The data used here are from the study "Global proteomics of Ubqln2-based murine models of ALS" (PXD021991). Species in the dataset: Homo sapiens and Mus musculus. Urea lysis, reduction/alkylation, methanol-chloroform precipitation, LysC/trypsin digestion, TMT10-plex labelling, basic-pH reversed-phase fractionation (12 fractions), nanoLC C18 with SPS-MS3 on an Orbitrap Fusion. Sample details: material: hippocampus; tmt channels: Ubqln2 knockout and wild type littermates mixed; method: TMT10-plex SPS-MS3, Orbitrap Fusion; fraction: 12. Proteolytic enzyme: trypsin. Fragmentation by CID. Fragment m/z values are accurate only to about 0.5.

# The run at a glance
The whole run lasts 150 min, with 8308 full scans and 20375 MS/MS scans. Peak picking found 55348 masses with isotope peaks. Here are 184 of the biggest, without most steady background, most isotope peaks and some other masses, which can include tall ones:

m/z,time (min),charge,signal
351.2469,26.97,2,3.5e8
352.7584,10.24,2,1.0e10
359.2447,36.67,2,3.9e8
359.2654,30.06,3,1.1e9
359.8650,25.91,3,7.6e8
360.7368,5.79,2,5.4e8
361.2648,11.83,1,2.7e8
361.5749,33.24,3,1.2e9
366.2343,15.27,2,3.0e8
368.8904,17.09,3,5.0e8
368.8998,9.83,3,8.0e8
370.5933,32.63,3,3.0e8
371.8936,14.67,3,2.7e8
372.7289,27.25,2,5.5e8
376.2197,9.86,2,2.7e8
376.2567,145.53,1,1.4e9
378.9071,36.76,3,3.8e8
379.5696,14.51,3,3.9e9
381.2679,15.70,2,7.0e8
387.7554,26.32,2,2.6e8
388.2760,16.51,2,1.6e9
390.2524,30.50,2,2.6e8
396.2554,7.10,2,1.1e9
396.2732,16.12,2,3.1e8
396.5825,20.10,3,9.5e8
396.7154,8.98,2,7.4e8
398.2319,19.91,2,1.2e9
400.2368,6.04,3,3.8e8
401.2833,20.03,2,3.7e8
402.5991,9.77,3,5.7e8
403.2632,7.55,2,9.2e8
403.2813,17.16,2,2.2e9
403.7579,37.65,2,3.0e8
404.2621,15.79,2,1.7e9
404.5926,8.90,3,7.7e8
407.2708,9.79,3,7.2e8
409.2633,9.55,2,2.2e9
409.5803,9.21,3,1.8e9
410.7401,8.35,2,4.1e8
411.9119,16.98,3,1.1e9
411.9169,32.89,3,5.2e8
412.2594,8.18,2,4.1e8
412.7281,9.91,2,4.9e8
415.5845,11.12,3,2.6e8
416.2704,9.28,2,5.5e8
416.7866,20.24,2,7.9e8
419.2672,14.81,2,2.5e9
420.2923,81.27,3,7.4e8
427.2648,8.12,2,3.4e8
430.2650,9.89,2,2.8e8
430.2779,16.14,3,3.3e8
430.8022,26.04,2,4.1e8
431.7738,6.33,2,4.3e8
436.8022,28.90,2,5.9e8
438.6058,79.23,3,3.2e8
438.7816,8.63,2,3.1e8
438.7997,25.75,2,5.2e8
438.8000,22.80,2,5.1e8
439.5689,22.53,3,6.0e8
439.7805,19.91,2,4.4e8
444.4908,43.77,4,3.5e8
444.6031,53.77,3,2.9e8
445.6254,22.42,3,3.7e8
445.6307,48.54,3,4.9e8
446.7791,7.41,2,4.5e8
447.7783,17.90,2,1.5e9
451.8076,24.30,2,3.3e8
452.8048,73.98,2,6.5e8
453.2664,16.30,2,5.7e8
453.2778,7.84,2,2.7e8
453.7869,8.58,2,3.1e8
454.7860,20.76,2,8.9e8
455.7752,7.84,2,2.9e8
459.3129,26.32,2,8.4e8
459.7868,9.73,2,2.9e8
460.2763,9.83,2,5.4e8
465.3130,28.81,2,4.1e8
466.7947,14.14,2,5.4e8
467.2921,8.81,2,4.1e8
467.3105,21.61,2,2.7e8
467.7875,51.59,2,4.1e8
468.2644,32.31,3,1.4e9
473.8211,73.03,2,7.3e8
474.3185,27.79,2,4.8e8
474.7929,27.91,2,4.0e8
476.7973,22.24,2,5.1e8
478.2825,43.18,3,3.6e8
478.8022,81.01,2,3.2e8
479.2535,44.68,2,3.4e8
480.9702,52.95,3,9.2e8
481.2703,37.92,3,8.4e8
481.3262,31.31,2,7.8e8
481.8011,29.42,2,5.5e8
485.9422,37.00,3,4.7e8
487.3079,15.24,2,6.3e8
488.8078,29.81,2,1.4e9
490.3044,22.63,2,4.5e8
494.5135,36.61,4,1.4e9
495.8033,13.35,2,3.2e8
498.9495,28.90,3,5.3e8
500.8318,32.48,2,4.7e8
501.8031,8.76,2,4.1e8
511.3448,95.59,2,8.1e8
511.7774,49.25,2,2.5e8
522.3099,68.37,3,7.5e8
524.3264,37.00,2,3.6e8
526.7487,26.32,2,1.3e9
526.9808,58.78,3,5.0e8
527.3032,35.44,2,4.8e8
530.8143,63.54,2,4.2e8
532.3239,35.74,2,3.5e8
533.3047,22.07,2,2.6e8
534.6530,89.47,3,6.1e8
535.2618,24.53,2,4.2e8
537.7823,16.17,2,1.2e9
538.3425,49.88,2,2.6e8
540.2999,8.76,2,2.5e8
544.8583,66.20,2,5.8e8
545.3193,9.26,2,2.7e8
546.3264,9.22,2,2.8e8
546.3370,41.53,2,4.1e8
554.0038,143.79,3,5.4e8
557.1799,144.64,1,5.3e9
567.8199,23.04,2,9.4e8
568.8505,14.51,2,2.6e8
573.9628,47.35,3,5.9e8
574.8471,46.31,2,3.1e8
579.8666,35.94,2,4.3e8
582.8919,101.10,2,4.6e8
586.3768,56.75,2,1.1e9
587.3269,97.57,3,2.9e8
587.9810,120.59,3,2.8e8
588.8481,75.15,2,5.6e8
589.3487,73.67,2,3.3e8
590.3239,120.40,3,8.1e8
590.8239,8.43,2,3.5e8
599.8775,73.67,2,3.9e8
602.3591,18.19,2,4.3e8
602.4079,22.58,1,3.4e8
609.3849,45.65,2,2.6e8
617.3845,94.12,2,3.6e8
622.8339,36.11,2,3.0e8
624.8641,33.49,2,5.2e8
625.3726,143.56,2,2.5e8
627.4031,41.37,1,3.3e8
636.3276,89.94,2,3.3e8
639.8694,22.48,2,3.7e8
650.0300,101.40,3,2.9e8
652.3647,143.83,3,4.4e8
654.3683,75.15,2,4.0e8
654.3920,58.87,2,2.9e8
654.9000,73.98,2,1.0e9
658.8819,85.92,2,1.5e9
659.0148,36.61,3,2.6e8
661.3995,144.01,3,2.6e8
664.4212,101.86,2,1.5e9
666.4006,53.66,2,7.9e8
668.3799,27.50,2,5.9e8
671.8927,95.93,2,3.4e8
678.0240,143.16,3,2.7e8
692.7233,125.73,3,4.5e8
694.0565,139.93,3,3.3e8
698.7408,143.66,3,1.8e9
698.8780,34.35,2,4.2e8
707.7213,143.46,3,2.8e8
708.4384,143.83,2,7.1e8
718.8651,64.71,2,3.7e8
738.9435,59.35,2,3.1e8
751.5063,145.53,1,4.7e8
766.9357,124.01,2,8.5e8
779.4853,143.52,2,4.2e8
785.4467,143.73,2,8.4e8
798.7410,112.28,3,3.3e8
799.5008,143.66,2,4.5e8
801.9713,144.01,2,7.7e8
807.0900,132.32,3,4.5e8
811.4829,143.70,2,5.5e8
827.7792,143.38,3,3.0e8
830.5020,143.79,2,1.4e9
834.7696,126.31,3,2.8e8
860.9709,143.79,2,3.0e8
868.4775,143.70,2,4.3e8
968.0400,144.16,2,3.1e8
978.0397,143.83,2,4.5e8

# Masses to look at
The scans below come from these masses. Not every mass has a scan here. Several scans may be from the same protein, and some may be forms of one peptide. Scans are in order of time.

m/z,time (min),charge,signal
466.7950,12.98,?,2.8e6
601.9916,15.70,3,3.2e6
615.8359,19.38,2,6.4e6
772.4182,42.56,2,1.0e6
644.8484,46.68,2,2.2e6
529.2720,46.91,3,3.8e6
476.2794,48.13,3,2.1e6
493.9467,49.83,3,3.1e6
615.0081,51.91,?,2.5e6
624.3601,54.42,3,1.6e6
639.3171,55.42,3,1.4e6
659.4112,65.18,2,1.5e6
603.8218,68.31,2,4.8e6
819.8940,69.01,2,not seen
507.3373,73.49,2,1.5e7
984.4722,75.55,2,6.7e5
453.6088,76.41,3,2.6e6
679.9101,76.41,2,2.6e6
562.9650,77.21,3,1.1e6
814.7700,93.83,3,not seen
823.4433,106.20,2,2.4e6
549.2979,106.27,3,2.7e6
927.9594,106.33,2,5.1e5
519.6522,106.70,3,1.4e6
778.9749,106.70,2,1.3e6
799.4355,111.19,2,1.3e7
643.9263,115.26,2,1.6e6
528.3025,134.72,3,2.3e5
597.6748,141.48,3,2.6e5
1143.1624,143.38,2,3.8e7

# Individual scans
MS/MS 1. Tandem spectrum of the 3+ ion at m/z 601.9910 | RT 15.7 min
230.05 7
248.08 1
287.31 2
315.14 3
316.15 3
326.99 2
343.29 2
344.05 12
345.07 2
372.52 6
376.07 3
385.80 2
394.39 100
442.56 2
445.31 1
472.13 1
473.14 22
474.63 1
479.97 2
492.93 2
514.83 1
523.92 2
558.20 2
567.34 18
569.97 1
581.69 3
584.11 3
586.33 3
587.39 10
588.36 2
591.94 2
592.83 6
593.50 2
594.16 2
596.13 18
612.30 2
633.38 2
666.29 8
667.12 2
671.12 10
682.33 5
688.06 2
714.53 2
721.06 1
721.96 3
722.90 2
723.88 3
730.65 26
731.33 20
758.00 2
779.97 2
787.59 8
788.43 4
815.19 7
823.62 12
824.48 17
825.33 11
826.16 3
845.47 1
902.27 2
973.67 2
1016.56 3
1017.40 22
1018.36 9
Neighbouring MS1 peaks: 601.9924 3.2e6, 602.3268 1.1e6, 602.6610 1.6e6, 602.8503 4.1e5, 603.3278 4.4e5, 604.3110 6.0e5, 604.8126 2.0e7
Likeliest peptide: [TMT6plex]-NPTESSGN[Deamidated]TGRPK[TMT6plex]
ID confidence: 99%
Next best: none in contention
Protein: Metabotropic glycine receptor (Gpr158, Q8C419)
Peak labels: [(316.15, "a1"), (344.05, "b1"), (376.07, "y1"), (394.39, "y5++"), (473.14, "y2"), (567.34, "y9++"), (596.13, "p-H2O+++"), (612.30, "y3-NH3"), (666.29, "b11++"), (671.12, "b4"), (682.33, "y11++"), (730.65, "y12++"), (1017.40, "b8"), (1018.36, "b8 iso1")]

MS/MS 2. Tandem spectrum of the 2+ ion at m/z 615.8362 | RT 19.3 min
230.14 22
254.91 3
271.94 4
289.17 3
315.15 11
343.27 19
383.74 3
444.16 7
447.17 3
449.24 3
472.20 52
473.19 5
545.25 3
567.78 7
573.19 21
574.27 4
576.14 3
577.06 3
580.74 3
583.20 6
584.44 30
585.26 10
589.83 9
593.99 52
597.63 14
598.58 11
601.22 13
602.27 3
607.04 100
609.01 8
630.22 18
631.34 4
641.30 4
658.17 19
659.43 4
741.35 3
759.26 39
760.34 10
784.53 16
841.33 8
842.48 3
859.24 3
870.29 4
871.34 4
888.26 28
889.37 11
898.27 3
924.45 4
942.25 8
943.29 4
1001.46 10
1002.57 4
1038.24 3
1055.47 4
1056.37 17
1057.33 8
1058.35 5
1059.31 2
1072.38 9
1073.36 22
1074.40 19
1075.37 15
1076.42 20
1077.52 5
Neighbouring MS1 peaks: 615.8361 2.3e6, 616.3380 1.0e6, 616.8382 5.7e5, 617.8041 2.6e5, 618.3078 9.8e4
Likeliest peptide: [TMT6plex]-LETGPGGTNR
ID confidence: 99%
Next best: none in contention
Protein: NHS-like protein 2 (Nhsl2, B1AXH1)
Peak labels: [(271.94, "y2-NH3"), (289.17, "y2"), (315.15, "a1"), (343.27, "b1"), (444.16, "a2"), (447.17, "y4"), (472.20, "b2"), (473.19, "b2 iso1"), (545.25, "a3"), (573.19, "b3"), (574.27, "b3 iso1"), (583.20, "y6-H2O"), (601.22, "y6"), (607.04, "p-H2O++"), (630.22, "b4"), (631.34, "b4 iso1"), (658.17, "y7"), (741.35, "y8-H2O"), (759.26, "y8"), (760.34, "y8 iso1"), (841.33, "b7"), (842.48, "b7 iso1"), (870.29, "y9-H2O"), (871.34, "y9-NH3"), (888.26, "y9"), (889.37, "y9 iso1"), (924.45, "b8-H2O"), (942.25, "b8"), (943.29, "b8 iso1"), (1056.37, "b9"), (1057.33, "b9 iso1")]

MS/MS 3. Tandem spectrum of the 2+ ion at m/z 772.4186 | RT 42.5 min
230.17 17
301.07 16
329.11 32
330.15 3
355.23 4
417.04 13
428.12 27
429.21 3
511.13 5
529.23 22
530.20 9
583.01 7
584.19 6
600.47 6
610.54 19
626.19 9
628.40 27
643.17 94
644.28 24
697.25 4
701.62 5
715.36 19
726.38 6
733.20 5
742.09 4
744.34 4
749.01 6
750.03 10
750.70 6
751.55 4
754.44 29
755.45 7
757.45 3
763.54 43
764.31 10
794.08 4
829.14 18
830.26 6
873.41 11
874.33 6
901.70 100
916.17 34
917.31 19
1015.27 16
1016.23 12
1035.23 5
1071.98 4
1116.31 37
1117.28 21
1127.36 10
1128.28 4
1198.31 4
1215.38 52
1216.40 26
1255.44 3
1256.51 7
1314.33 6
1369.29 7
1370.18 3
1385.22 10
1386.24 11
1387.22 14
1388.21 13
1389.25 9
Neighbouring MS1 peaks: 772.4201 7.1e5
Likeliest peptide: [TMT6plex]-VVTVSGEPEQNR
ID confidence: 99%
Next best: none in contention
Protein: RNA-binding protein Nova-1 (Nova1, Q9JKN6)
Peak labels: [(301.07, "a1"), (329.11, "b1"), (417.04, "y3"), (428.12, "b2"), (429.21, "b2 iso1"), (511.13, "b3-H2O"), (529.23, "b3"), (530.20, "b3 iso1"), (626.19, "y5-NH3"), (643.17, "y5"), (644.28, "y5 iso1"), (697.25, "b5-H2O"), (715.36, "b5"), (744.34, "a6"), (763.54, "p-H2O++"), (829.14, "y7"), (830.26, "y7 iso1"), (916.17, "y8"), (917.31, "y8 iso1"), (1015.27, "y9"), (1016.23, "y9 iso1"), (1116.31, "y10"), (1117.28, "y10 iso1"), (1127.36, "b9"), (1128.28, "b9 iso1"), (1198.31, "y11-NH3"), (1215.38, "y11"), (1216.40, "y11 iso1"), (1255.44, "b10")]

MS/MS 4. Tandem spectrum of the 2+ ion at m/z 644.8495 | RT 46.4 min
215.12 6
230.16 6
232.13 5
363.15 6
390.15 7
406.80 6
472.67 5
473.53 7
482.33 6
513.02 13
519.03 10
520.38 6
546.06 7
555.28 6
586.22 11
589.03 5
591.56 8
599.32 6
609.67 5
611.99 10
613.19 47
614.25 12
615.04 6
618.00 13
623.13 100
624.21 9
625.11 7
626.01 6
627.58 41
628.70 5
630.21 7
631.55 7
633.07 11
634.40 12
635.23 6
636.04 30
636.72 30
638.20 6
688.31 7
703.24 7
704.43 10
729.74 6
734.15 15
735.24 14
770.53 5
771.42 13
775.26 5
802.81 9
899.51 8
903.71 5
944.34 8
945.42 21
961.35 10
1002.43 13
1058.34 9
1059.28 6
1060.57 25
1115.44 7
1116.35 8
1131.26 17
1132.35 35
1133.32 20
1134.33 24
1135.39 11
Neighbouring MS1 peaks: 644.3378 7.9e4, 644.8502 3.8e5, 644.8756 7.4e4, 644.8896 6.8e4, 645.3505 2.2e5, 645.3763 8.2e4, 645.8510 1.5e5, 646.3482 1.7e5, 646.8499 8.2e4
Likeliest peptide: [TMT6plex]-C[Carbamidomethyl]ENTPLIGR
ID confidence: 90%
Next best: none in contention
Protein: Protein tweety homolog 3 (Ttyh3, Q6P5F7)
Peak labels: [(232.13, "y2"), (390.15, "b1"), (519.03, "b2"), (555.28, "y5"), (633.07, "b3"), (638.20, "y6-H2O"), (734.15, "b4"), (899.51, "y8"), (944.34, "b6")]

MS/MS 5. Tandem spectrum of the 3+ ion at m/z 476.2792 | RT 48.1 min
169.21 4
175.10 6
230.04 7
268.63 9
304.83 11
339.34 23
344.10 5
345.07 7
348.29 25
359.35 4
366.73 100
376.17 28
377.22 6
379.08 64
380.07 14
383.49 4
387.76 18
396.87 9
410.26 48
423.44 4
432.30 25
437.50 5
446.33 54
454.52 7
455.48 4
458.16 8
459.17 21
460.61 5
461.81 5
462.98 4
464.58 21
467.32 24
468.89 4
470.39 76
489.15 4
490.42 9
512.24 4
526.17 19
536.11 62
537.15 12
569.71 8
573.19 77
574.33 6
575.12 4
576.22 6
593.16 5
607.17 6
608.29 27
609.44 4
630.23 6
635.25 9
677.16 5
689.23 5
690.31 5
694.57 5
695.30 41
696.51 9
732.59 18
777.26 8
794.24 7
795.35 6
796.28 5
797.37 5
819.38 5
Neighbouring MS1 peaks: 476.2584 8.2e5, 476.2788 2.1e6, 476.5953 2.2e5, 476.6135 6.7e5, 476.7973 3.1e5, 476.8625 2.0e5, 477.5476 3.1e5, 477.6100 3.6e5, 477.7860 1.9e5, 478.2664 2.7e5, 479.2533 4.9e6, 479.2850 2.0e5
Likeliest peptide: [TMT6plex]-HLQSPVC[Carbamidomethyl]K[TMT6plex]
ID confidence: 95%
Next best: none in contention
Protein: N-terminal EF-hand calcium-binding protein 2 (Necab2, Q91ZP9)
Peak labels: [(268.63, "y2++"), (304.83, "b3++"), (348.29, "b4++"), (366.73, "y4++"), (376.17, "y1"), (377.22, "y1 iso1"), (387.76, "b5-H2O++"), (396.87, "b5++"), (410.26, "y5++"), (446.33, "b6++"), (470.39, "p-H2O+++"), (526.17, "b7++"), (536.11, "y2"), (537.15, "y2 iso1"), (608.29, "b3"), (609.44, "b3 iso1"), (635.25, "y3"), (695.30, "b4"), (819.38, "y5")]

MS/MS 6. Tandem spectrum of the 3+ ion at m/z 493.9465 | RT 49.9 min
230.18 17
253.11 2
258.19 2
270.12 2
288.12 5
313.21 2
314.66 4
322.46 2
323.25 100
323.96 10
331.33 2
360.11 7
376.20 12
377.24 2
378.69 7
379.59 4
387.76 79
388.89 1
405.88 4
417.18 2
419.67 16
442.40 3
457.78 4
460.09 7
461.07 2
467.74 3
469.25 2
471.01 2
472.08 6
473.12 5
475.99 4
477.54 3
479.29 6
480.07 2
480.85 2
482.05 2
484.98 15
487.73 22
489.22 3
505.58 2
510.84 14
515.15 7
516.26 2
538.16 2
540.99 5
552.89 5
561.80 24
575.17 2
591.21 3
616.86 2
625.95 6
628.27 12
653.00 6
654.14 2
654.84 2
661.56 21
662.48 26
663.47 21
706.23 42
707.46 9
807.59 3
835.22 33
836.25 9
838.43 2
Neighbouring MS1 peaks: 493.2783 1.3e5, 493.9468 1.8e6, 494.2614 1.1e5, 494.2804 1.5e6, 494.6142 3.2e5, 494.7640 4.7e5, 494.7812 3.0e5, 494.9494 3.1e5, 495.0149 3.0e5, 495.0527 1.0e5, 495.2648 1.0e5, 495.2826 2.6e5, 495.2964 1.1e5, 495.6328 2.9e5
Likeliest peptide: [TMT6plex]-TEMDEIRK[TMT6plex]
ID confidence: 95%
Next best: none in contention
Protein: ATP-binding cassette sub-family A member 2 (Abca2, P41234)
Peak labels: [(323.25, "y3++"), (376.20, "y1"), (377.24, "y1 iso1"), (387.76, "y4++"), (460.09, "b2"), (461.07, "b2 iso1"), (510.84, "y6++"), (552.89, "b7++"), (591.21, "b3"), (628.27, "y3-NH3"), (706.23, "b4"), (835.22, "b5"), (836.25, "b5 iso1")]

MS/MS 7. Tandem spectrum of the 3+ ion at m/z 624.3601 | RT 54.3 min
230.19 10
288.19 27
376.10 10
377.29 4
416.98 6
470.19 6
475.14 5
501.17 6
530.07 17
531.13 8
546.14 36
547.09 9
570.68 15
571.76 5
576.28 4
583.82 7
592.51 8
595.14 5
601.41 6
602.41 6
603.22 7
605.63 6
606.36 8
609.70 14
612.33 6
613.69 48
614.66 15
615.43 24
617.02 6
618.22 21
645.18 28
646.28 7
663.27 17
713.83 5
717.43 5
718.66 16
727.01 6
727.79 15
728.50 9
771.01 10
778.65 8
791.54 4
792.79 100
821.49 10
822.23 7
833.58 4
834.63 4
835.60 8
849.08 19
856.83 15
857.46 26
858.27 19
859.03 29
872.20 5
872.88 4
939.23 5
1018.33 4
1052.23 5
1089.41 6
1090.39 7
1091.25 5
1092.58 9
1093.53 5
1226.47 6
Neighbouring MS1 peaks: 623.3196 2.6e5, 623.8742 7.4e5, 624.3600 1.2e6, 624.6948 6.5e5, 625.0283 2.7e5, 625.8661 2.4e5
Likeliest peptide: [TMT6plex]-TSGAVPPK[TMT6plex]EEELR
ID confidence: 99%
Next best: none in contention
Protein: Anaphase-promoting complex subunit 2 (Anapc2, Q8BZQ7)
Peak labels: [(288.19, "y2"), (416.98, "y3"), (475.14, "b3"), (546.14, "y4 or b4"), (613.69, "y8++"), (618.22, "p-H2O+++"), (645.18, "b5"), (646.28, "b5 iso1"), (663.27, "y9++ or b9++"), (727.79, "b10++ or y11++"), (771.01, "y12++"), (792.79, "b11++"), (849.08, "b12++"), (1226.47, "y8")]

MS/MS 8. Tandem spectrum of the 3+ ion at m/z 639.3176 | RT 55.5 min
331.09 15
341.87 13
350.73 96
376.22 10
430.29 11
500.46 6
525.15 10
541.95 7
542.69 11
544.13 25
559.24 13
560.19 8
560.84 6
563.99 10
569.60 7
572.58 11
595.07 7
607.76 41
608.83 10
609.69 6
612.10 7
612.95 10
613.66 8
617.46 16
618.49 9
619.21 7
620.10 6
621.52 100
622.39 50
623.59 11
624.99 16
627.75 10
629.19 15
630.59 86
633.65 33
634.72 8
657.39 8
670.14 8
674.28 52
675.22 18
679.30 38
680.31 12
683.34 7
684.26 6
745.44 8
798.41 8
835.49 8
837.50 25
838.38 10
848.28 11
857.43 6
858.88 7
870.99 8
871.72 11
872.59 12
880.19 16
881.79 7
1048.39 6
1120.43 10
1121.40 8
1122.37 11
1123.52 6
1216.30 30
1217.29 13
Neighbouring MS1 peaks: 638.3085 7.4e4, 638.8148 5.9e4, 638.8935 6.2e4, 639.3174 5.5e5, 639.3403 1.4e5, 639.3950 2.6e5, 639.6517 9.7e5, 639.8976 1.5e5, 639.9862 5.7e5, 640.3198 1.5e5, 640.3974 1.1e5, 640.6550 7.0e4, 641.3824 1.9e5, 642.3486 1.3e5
Likeliest peptide: [TMT6plex]-TLDDYYTDASPNRR
ID confidence: 99%
Next best: none in contention
Protein: Phospholipase ABHD3 (Abhd3, Q91ZH7)
Peak labels: [(331.09, "y2 or b1"), (350.73, "y6++"), (525.15, "y4-NH3"), (559.24, "b3"), (621.52, "y10++"), (629.19, "y5"), (674.28, "b4"), (675.22, "b4 iso1"), (679.30, "y11++"), (683.34, "y6-NH3"), (871.72, "b13++")]

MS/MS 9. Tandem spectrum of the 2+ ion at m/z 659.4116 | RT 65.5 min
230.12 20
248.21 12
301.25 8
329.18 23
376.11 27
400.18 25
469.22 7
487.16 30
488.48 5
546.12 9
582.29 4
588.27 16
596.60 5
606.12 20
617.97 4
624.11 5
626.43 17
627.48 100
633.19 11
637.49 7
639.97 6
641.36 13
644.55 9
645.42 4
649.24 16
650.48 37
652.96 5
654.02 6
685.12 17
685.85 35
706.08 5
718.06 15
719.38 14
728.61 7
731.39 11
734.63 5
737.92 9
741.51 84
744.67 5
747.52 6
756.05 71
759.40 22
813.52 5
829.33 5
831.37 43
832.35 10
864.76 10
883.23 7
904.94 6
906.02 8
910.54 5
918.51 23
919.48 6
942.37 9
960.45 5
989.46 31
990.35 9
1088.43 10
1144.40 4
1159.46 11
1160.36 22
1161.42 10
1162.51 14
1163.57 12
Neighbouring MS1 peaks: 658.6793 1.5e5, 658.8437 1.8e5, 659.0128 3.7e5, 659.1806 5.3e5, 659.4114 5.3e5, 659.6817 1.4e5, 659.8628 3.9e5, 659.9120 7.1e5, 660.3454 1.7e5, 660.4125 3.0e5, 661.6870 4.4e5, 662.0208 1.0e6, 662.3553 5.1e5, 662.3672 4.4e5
Likeliest peptide: [TMT6plex]-VASPTSGLK[TMT6plex]
ID confidence: 99%
Next best: none in contention
Protein: Insulin receptor substrate 2 (Irs2, P81122)
Peak labels: [(301.25, "a1"), (329.18, "b1"), (376.11, "y1"), (400.18, "b2"), (469.22, "b3-H2O"), (487.16, "b3"), (546.12, "y3"), (633.19, "y4"), (650.48, "p-H2O++"), (685.12, "b5"), (813.52, "y6-H2O"), (829.33, "b7"), (831.37, "y6"), (832.35, "y6 iso1"), (918.51, "y7"), (919.48, "y7 iso1"), (942.37, "b8"), (989.46, "y8"), (990.35, "y8 iso1")]

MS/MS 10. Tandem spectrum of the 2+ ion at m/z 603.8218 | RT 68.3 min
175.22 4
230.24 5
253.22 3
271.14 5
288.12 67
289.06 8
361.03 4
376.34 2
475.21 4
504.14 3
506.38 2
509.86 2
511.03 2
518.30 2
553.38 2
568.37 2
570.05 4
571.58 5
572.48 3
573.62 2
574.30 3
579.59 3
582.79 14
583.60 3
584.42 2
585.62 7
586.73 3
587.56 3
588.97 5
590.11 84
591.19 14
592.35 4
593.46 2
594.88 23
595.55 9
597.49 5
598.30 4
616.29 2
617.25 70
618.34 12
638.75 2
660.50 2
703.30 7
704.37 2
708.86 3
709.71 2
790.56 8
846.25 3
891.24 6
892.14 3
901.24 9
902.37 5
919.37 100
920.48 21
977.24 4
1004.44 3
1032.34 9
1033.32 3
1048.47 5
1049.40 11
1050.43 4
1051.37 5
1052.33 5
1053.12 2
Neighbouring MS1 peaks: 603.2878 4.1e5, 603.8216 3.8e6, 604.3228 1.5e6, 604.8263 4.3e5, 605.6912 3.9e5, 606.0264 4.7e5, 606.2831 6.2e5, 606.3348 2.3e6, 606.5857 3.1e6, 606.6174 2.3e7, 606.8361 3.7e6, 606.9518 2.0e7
Likeliest peptide: [TMT6plex]-MNDLSEIR
ID confidence: 99%
Next best: none in contention
Protein: Phosphatidylinositide phosphatase SAC2 (Inpp5f, Q8CDA1)
Peak labels: [(271.14, "y2-NH3"), (288.12, "y2"), (361.03, "b1"), (475.21, "b2"), (504.14, "y4"), (590.11, "b3"), (591.19, "b3 iso1"), (594.88, "p-H2O++"), (595.55, "p-NH3++"), (617.25, "y5"), (618.34, "y5 iso1"), (703.30, "b4"), (704.37, "b4 iso1"), (901.24, "b6-H2O"), (919.37, "b6"), (920.48, "b6 iso1"), (1004.44, "a7"), (1032.34, "b7"), (1033.32, "b7 iso1")]

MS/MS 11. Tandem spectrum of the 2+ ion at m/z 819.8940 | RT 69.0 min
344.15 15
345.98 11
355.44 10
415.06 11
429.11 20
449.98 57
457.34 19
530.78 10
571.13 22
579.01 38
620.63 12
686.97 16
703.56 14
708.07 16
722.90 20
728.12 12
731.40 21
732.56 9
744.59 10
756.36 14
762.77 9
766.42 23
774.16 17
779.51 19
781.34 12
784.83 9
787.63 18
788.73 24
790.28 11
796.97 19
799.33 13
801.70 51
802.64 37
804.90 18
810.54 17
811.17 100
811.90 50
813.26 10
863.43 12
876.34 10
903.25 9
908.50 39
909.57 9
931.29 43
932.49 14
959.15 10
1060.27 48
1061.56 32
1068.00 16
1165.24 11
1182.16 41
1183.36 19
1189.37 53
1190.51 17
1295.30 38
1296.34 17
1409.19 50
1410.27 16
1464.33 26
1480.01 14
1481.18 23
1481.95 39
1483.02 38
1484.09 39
Likeliest peptide: [TMT6plex]-NINC[Carbamidomethyl]SIEESMGR
ID confidence: 99%
Next best: none in contention
Protein: 3-hydroxy-3-methylglutaryl-CoA lyase, cytoplasmic (Hmgcll1, Q8JZS7)
Peak labels: [(345.98, "y3-NH3"), (429.11, "a2"), (449.98, "y4"), (571.13, "b3"), (579.01, "y5"), (708.07, "y6"), (790.28, "a5"), (810.54, "p-H2O++"), (903.25, "a6"), (931.29, "b6"), (932.49, "b6 iso1"), (1060.27, "b7"), (1165.24, "y10-NH3"), (1182.16, "y10"), (1183.36, "y10 iso1"), (1189.37, "b8"), (1190.51, "b8 iso1"), (1295.30, "y11"), (1296.34, "y11 iso1"), (1464.33, "b11")]

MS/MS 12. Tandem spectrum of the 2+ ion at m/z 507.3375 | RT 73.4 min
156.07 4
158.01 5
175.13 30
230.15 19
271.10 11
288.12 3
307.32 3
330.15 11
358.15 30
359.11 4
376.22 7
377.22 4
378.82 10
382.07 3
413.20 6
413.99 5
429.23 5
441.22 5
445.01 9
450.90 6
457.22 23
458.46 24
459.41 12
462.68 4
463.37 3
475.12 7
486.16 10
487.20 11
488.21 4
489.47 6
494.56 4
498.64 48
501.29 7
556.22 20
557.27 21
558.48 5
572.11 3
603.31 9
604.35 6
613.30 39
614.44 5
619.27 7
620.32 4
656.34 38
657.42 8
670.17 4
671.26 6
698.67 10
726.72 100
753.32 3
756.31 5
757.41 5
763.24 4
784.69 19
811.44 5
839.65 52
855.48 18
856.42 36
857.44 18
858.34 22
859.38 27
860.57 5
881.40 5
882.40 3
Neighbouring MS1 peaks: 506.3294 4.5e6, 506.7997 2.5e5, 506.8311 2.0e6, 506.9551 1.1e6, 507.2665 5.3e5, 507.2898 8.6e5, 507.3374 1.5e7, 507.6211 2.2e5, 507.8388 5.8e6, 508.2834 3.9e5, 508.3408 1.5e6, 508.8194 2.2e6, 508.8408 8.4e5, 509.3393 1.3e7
Likeliest peptide: [TMT6plex]-QVVGLIR
ID confidence: 95%
Next best: none in contention
Protein: SH3 and multiple ankyrin repeat domains protein 3 (Shank3, Q4ACU6)
Peak labels: [(158.01, "y1-NH3"), (175.13, "y1"), (271.10, "y2-NH3"), (288.12, "y2"), (330.15, "a1"), (358.15, "b1"), (359.11, "b1 iso1"), (429.23, "a2"), (441.22, "y4-NH3"), (457.22, "b2"), (458.46, "y4"), (498.64, "p-H2O++"), (556.22, "b3"), (557.27, "y5"), (613.30, "b4"), (614.44, "b4 iso1"), (656.34, "y6"), (657.42, "y6 iso1"), (811.44, "a6"), (839.65, "b6")]

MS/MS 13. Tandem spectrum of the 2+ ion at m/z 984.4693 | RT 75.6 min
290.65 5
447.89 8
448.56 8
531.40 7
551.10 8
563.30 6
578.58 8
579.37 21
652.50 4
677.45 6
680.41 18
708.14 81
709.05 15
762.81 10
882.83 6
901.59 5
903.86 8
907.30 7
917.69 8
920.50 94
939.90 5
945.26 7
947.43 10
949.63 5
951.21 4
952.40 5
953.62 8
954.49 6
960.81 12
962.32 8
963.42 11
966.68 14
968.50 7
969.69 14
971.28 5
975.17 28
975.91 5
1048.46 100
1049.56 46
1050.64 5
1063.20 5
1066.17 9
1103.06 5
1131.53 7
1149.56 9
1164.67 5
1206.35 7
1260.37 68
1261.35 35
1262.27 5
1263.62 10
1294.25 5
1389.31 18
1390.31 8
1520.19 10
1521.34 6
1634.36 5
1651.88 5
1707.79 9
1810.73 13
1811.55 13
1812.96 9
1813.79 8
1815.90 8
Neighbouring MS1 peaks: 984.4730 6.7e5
Likeliest peptide: [TMT6plex]-SMMEPDAASGGSGSLVSR
ID confidence: 90%
Next best: none in contention
Protein: Ankyrin repeat domain-containing protein SOWAHA (Sowaha, Q8BLS7)
Peak labels: [(448.56, "b2"), (551.10, "a3"), (579.37, "b3"), (680.41, "a4"), (708.14, "b4"), (709.05, "b4 iso1"), (920.50, "b6"), (963.42, "a7"), (1048.46, "y12"), (1049.56, "y12 iso1"), (1131.53, "b9-H2O"), (1149.56, "b9"), (1260.37, "y14"), (1261.35, "y14 iso1"), (1263.62, "b11"), (1651.88, "y17")]

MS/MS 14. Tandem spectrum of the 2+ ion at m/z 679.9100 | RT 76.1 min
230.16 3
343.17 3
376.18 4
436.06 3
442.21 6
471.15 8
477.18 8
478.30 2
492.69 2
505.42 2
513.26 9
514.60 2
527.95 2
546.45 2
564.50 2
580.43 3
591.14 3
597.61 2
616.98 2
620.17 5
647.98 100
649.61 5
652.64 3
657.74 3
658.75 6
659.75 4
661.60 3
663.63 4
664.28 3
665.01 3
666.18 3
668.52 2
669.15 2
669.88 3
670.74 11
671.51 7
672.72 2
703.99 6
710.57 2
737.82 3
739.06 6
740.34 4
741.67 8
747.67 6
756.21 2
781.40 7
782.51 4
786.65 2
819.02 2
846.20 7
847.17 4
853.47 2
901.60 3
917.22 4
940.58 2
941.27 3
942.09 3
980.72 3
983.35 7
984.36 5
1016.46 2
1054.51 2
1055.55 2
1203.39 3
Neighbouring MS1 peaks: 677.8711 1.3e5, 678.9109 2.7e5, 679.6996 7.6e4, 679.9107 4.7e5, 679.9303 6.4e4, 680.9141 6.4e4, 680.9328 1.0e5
Likeliest peptide: [TMT6plex]-LVAPEPM[Oxidation]K[TMT6plex]
ID confidence: 95%
Next best: none in contention
Protein: N-terminal EF-hand calcium-binding protein 2 (Necab2, Q91ZP9)
Peak labels: [(343.17, "b1"), (376.18, "y1"), (442.21, "b2"), (513.26, "b3"), (620.17, "y3"), (670.74, "p-H2O++"), (846.20, "y5"), (847.17, "y5 iso1"), (917.22, "y6"), (983.35, "b7"), (984.36, "b7 iso1")]

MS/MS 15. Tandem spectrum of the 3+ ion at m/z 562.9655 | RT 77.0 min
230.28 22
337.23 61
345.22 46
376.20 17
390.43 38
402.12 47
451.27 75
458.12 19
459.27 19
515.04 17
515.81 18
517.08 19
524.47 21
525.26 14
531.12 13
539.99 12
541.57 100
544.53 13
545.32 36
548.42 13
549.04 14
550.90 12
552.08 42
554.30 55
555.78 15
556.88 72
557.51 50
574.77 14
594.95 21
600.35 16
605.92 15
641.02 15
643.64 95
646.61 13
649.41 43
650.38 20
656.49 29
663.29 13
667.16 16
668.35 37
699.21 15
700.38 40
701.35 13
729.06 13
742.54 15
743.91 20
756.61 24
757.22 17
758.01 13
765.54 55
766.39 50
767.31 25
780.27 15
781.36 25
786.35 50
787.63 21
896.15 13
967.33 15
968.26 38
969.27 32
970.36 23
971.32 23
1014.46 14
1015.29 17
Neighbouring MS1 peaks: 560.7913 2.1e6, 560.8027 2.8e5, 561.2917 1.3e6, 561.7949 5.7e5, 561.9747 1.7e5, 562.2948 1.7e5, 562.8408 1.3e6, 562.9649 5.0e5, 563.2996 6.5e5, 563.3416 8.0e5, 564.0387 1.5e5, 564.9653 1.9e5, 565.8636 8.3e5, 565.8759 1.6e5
Likeliest peptide: [TMT6plex]-C[Carbamidomethyl]PLGELDRDNLR
ID confidence: 99%
Next best: none in contention
Protein: Kinase non-catalytic C-lobe domain-containing protein 1 (Kndc1, Q0KK55)
Peak labels: [(337.23, "y5++"), (402.12, "y3"), (451.27, "y7++"), (459.27, "a2"), (515.81, "y8++"), (517.08, "y4"), (544.53, "y9++"), (556.88, "p-H2O+++"), (600.35, "b3"), (643.64, "b9++"), (649.41, "y11++"), (700.38, "b10++"), (757.22, "b11++"), (786.35, "b5"), (1014.46, "b7")]

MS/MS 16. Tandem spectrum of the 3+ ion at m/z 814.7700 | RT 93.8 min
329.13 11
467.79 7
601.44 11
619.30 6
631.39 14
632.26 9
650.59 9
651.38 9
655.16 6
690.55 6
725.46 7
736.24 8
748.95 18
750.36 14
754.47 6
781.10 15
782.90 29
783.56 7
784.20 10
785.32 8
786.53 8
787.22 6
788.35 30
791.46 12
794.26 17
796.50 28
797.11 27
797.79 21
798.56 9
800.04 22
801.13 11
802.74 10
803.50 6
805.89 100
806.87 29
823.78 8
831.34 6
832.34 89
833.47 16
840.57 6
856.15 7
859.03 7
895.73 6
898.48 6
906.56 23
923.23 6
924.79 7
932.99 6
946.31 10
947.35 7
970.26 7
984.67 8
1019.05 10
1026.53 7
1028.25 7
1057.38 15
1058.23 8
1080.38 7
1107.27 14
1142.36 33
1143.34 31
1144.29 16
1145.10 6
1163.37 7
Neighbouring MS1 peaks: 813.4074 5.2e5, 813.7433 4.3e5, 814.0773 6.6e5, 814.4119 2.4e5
Likeliest peptide: [TMT6plex]-VFLQDNPTRPTSPEAGNTLR
ID confidence: 90%
Next best: none in contention
Protein: Anaphase-promoting complex subunit 2 (Anapc2, Q8BZQ7)
Peak labels: [(329.13, "b1"), (631.39, "y6"), (748.95, "y14++"), (750.36, "b11++"), (805.89, "y15++"), (832.34, "b5"), (833.47, "b5 iso1"), (906.56, "b14++"), (946.31, "b6"), (947.35, "b6 iso1"), (1057.38, "y19++"), (1142.36, "y11")]

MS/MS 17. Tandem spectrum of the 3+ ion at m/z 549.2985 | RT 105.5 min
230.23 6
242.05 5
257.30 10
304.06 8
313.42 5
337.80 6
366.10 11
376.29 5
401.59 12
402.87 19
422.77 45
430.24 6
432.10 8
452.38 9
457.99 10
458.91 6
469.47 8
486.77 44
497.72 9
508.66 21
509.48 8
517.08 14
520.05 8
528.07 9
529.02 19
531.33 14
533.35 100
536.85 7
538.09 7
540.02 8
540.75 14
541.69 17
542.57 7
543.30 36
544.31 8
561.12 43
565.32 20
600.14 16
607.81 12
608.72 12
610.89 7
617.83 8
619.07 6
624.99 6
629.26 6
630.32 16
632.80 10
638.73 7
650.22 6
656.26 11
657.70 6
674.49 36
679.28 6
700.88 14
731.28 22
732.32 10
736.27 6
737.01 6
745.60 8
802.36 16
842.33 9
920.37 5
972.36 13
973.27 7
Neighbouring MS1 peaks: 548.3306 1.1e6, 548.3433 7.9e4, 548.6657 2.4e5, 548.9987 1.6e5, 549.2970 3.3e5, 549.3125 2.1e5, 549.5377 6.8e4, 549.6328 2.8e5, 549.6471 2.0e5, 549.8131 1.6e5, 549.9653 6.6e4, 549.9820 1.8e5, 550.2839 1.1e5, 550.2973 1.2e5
Likeliest peptide: [TMT6plex]-EQIMLQIEQER
ID confidence: 99%
Next best: none in contention
Protein: MAP7 domain-containing protein 2 (Map7d2, A2AG50)
Peak labels: [(304.06, "y2"), (337.80, "y5++"), (401.59, "y6++"), (422.77, "b5++"), (432.10, "y3"), (486.77, "b6++"), (561.12, "y4"), (600.14, "b3"), (607.81, "b8++"), (674.49, "y5"), (731.28, "b4"), (732.32, "b4 iso1"), (736.27, "b10++"), (802.36, "y6"), (972.36, "b6"), (973.27, "b6 iso1")]

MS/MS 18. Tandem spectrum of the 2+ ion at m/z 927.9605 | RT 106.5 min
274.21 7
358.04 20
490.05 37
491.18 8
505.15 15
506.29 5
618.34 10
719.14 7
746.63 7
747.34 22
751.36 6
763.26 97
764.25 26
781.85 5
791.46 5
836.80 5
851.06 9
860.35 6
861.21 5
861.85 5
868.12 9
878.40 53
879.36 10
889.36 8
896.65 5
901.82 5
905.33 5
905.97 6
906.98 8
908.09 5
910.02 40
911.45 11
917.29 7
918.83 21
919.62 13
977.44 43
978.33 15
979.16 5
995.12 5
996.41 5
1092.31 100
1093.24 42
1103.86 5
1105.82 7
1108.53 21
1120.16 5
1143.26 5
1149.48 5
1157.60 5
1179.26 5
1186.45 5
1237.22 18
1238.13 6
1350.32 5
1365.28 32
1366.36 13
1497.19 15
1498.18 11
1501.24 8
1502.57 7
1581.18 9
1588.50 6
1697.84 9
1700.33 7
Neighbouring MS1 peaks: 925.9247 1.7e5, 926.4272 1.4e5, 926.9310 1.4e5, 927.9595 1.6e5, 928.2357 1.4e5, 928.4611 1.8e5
Likeliest peptide: [TMT6plex]-QFIEMVN[Deamidated]GTDSEVR
ID confidence: 98%
Next best: none in contention
Protein: Ran-binding protein 9 (Ranbp9, P69566)
Peak labels: [(274.21, "y2"), (358.04, "b1"), (490.05, "y4"), (491.18, "y4 iso1"), (505.15, "b2"), (506.29, "b2 iso1"), (618.34, "b3"), (747.34, "b4"), (763.26, "y7"), (764.25, "y7 iso1"), (878.40, "b5 or y8"), (918.83, "p-H2O++"), (977.44, "y9 or b6"), (1092.31, "b7"), (1093.24, "b7 iso1"), (1108.53, "y10"), (1149.48, "b8"), (1237.22, "y11"), (1238.13, "y11 iso1"), (1365.28, "b10"), (1366.36, "b10 iso1")]

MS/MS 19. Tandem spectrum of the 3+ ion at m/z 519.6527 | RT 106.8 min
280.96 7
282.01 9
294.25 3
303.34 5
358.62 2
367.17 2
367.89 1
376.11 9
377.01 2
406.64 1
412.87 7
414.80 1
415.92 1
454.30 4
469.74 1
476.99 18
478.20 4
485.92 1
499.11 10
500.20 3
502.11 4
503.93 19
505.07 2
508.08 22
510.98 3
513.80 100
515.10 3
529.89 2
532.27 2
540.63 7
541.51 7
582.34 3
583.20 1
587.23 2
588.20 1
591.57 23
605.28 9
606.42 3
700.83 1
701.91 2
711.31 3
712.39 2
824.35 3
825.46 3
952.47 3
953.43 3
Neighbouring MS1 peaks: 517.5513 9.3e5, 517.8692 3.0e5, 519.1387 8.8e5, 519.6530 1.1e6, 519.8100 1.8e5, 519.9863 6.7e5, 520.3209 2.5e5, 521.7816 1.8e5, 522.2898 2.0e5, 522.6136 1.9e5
Likeliest peptide: [TMT6plex]-VGIPDLQQTK[TMT6plex]
ID confidence: 98%
Next best: none in contention
Protein: SH3 and multiple ankyrin repeat domains protein 3 (Shank3, Q4ACU6)
Peak labels: [(367.17, "y4++"), (376.11, "y1"), (377.01, "y1 iso1"), (476.99, "b7++ or y2"), (499.11, "b3"), (500.20, "b3 iso1"), (513.80, "p-H2O+++"), (540.63, "b8++"), (582.34, "b9-H2O++"), (591.57, "b9++"), (605.28, "y3"), (606.42, "y3 iso1"), (711.31, "b5"), (824.35, "b6"), (952.47, "b7")]

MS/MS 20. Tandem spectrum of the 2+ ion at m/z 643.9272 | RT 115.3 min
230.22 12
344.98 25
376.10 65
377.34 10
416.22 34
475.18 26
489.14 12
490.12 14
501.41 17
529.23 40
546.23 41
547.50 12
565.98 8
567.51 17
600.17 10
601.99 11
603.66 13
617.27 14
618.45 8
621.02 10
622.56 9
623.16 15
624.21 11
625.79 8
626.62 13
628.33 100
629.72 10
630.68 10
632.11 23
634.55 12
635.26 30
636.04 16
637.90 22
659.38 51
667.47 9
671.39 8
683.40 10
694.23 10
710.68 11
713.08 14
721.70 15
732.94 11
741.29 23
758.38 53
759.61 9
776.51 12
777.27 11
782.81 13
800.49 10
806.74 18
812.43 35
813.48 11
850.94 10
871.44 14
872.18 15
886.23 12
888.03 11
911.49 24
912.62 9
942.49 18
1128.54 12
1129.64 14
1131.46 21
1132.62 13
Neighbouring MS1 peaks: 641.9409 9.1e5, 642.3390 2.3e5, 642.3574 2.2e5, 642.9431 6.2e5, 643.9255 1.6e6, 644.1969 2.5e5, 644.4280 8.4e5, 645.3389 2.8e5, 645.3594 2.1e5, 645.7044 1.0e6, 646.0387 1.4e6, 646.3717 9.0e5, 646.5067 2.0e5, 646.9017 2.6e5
Likeliest peptide: [TMT6plex]-DAIVLAVK[TMT6plex]
ID confidence: 99%
Next best: none in contention
Protein: von Willebrand factor A domain-containing protein 5B2 (Vwa5b2, Q3UR50)
Peak labels: [(344.98, "b1"), (376.10, "y1"), (416.22, "b2"), (475.18, "y2"), (529.23, "b3"), (546.23, "y3"), (628.33, "b4"), (659.38, "y4"), (741.29, "b5"), (758.38, "y5"), (812.43, "b6"), (813.48, "b6 iso1"), (871.44, "y6"), (911.49, "b7"), (912.62, "b7 iso1"), (942.49, "y7")]

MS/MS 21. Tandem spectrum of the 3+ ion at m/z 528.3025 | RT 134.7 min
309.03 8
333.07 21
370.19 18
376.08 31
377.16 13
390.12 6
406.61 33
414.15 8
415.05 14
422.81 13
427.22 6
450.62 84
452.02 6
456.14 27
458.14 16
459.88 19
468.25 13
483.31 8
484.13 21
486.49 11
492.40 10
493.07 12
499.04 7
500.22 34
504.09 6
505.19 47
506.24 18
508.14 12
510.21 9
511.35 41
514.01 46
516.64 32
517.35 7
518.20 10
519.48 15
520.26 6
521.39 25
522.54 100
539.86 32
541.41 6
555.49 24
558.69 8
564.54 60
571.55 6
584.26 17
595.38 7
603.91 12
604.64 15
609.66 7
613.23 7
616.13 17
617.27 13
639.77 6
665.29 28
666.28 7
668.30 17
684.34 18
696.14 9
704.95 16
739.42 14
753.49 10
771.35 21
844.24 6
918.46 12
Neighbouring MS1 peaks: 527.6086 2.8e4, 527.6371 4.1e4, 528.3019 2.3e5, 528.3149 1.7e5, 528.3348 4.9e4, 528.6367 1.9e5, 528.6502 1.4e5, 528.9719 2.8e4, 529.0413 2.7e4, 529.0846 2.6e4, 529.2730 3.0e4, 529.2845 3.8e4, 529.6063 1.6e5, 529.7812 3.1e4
Likeliest peptide: [TMT6plex]-ELVLSFC[Carbamidomethyl]EK[TMT6plex]
ID confidence: 99%
Next best: none in contention
Protein: BRCA2 and CDKN1A-interacting protein (Bccip, Q9CWI3)
Peak labels: [(333.07, "y3++"), (376.08, "y1"), (406.61, "y4++"), (450.62, "y5++ or b6-H2O++"), (459.88, "b6++"), (505.19, "y2"), (506.24, "y2 iso1"), (522.54, "p-H2O+++"), (539.86, "b7++"), (595.38, "b8-H2O++"), (613.23, "y8++"), (665.29, "y3"), (666.28, "y3 iso1"), (684.34, "b4"), (771.35, "b5"), (918.46, "b6")]

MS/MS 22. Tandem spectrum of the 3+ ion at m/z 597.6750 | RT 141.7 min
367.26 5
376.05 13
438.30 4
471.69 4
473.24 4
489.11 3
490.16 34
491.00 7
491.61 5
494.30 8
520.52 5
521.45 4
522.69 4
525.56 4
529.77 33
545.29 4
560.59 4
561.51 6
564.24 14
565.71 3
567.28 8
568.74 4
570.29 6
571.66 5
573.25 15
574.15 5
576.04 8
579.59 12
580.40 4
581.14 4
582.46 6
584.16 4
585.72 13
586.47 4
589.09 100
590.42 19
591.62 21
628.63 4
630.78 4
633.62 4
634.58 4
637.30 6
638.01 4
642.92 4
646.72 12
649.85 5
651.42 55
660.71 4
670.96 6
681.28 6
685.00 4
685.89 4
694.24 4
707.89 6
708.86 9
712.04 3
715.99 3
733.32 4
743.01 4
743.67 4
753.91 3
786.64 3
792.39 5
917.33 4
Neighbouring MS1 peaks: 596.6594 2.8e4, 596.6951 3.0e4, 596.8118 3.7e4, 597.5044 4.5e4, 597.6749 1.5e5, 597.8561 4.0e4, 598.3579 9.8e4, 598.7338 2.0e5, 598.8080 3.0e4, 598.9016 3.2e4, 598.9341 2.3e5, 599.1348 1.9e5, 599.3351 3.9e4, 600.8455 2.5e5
Likeliest peptide: [TMT6plex]-VGMLLDEASGVNK[TMT6plex]
ID confidence: 99%
Next best: none in contention
Protein: Exosome complex component 10 (Exosc10, P56960)
Peak labels: [(376.05, "y1"), (490.16, "y2"), (491.00, "y2 iso1"), (494.30, "b7++"), (529.77, "b8++"), (564.24, "b9-H2O++"), (573.25, "b9++"), (589.09, "y3"), (591.62, "p-H2O+++"), (651.42, "b11++"), (708.86, "b12++"), (733.32, "y5")]

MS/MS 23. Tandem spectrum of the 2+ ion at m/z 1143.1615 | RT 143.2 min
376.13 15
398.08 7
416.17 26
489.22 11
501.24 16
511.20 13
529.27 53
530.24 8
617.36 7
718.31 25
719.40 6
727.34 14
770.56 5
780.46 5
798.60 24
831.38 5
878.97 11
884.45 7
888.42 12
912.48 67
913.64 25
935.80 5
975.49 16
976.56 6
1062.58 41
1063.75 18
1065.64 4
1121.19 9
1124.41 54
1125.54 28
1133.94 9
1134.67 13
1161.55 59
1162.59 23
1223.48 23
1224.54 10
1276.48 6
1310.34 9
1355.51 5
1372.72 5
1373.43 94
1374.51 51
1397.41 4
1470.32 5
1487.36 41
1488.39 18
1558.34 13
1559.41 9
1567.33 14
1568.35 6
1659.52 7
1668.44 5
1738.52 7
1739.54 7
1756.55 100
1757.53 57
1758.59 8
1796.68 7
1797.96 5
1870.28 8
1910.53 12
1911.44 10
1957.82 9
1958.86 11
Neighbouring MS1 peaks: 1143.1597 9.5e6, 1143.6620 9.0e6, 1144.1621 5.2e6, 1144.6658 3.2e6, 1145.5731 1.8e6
Likeliest peptide: [TMT6plex]-VSLPTANPDVSSGITQIK[TMT6plex]
ID confidence: 99%
Next best: none in contention
Protein: Metabotropic glycine receptor (Gpr158, Q8C419)
Peak labels: [(376.13, "y1"), (398.08, "b2-H2O"), (416.17, "b2"), (489.22, "y2"), (501.24, "a3"), (511.20, "b3-H2O"), (529.27, "b3"), (530.24, "b3 iso1"), (617.36, "y3"), (718.31, "y4"), (719.40, "y4 iso1"), (727.34, "b5"), (770.56, "a6"), (780.46, "b6-H2O"), (798.60, "b6"), (831.38, "y5"), (878.97, "y15++"), (884.45, "a7"), (888.42, "y6"), (912.48, "b7"), (913.64, "b7 iso1"), (975.49, "y7"), (976.56, "y7 iso1"), (1062.58, "y8"), (1063.75, "y8 iso1"), (1124.41, "b9"), (1125.54, "b9 iso1"), (1133.94, "p-H2O++"), (1161.55, "y9"), (1162.59, "y9 iso1"), (1223.48, "b10"), (1224.54, "b10 iso1"), (1276.48, "y10"), (1310.34, "b11"), (1355.51, "y11-H2O"), (1373.43, "y11"), (1374.51, "y11 iso1"), (1397.41, "b12"), (1487.36, "y12"), (1488.39, "y12 iso1"), (1756.55, "y15"), (1757.53, "y15 iso1"), (1796.68, "b16")]

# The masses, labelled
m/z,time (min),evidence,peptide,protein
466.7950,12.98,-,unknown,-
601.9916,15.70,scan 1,[TMT6plex]-NPTESSGN[Deamidated]TGRPK[TMT6plex],Gpr158
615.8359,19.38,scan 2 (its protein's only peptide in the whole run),[TMT6plex]-LETGPGGTNR,Nhsl2 (rests on one peptide)
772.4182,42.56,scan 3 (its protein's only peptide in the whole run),[TMT6plex]-VVTVSGEPEQNR,Nova1 (rests on one peptide)
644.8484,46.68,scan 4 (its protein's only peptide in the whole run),[TMT6plex]-C[Carbamidomethyl]ENTPLIGR,Ttyh3 (rests on one peptide)
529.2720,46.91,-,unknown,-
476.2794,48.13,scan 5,[TMT6plex]-HLQSPVC[Carbamidomethyl]K[TMT6plex],Necab2
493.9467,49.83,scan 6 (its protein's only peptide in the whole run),[TMT6plex]-TEMDEIRK[TMT6plex],Abca2 (rests on one peptide)
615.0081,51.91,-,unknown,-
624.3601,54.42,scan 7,[TMT6plex]-TSGAVPPK[TMT6plex]EEELR,Anapc2
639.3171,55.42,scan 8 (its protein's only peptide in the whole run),[TMT6plex]-TLDDYYTDASPNRR,Abhd3 (rests on one peptide)
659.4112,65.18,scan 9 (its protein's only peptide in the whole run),[TMT6plex]-VASPTSGLK[TMT6plex],Irs2 (rests on one peptide)
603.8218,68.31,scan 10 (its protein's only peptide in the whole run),[TMT6plex]-MNDLSEIR,Inpp5f (rests on one peptide)
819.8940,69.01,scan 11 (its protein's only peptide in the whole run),[TMT6plex]-NINC[Carbamidomethyl]SIEESMGR,Hmgcll1 (rests on one peptide)
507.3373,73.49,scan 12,[TMT6plex]-QVVGLIR,Shank3
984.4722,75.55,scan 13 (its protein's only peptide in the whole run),[TMT6plex]-SMMEPDAASGGSGSLVSR,Sowaha (rests on one peptide)
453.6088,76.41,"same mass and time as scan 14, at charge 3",[TMT6plex]-LVAPEPM[Oxidation]K[TMT6plex],Necab2
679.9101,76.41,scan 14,[TMT6plex]-LVAPEPM[Oxidation]K[TMT6plex],Necab2
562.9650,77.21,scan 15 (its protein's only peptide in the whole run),[TMT6plex]-C[Carbamidomethyl]PLGELDRDNLR,Kndc1 (rests on one peptide)
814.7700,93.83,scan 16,[TMT6plex]-VFLQDNPTRPTSPEAGNTLR,Anapc2
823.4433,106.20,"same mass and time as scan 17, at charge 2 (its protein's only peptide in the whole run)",[TMT6plex]-EQIMLQIEQER,Map7d2 (rests on one peptide)
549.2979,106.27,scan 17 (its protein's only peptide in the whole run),[TMT6plex]-EQIMLQIEQER,Map7d2 (rests on one peptide)
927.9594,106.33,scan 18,[TMT6plex]-QFIEMVN[Deamidated]GTDSEVR,Ranbp9
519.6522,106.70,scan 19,[TMT6plex]-VGIPDLQQTK[TMT6plex],Shank3
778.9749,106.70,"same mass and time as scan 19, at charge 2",[TMT6plex]-VGIPDLQQTK[TMT6plex],Shank3
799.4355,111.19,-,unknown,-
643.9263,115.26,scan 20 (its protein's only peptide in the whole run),[TMT6plex]-DAIVLAVK[TMT6plex],Vwa5b2 (rests on one peptide)
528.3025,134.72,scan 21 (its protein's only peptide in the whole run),[TMT6plex]-ELVLSFC[Carbamidomethyl]EK[TMT6plex],Bccip (rests on one peptide)
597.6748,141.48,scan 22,[TMT6plex]-VGMLLDEASGVNK[TMT6plex],Exosc10
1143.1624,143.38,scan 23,[TMT6plex]-VSLPTANPDVSSGITQIK[TMT6plex],Gpr158

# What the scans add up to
- Scans 1 and 23: 2 peptides of Metabotropic glycine receptor (Gpr158, Q8C419). These scans cover residues 791-803 and 975-992 of its 1200 residues.
- Scans 5 and 14: 2 peptides of N-terminal EF-hand calcium-binding protein 2 (Necab2, Q91ZP9). These scans cover residues 230-237 and 351-358 of its 389 residues.
- Scans 7 and 16: 2 peptides of Anaphase-promoting complex subunit 2 (Anapc2, Q8BZQ7). These scans cover residues 59-71 and 318-337 of its 837 residues.
- Scans 12 and 19: 2 peptides of SH3 and multiple ankyrin repeat domains protein 3 (Shank3, Q4ACU6). These scans cover residues 13-22 and 644-650 of its 1730 residues.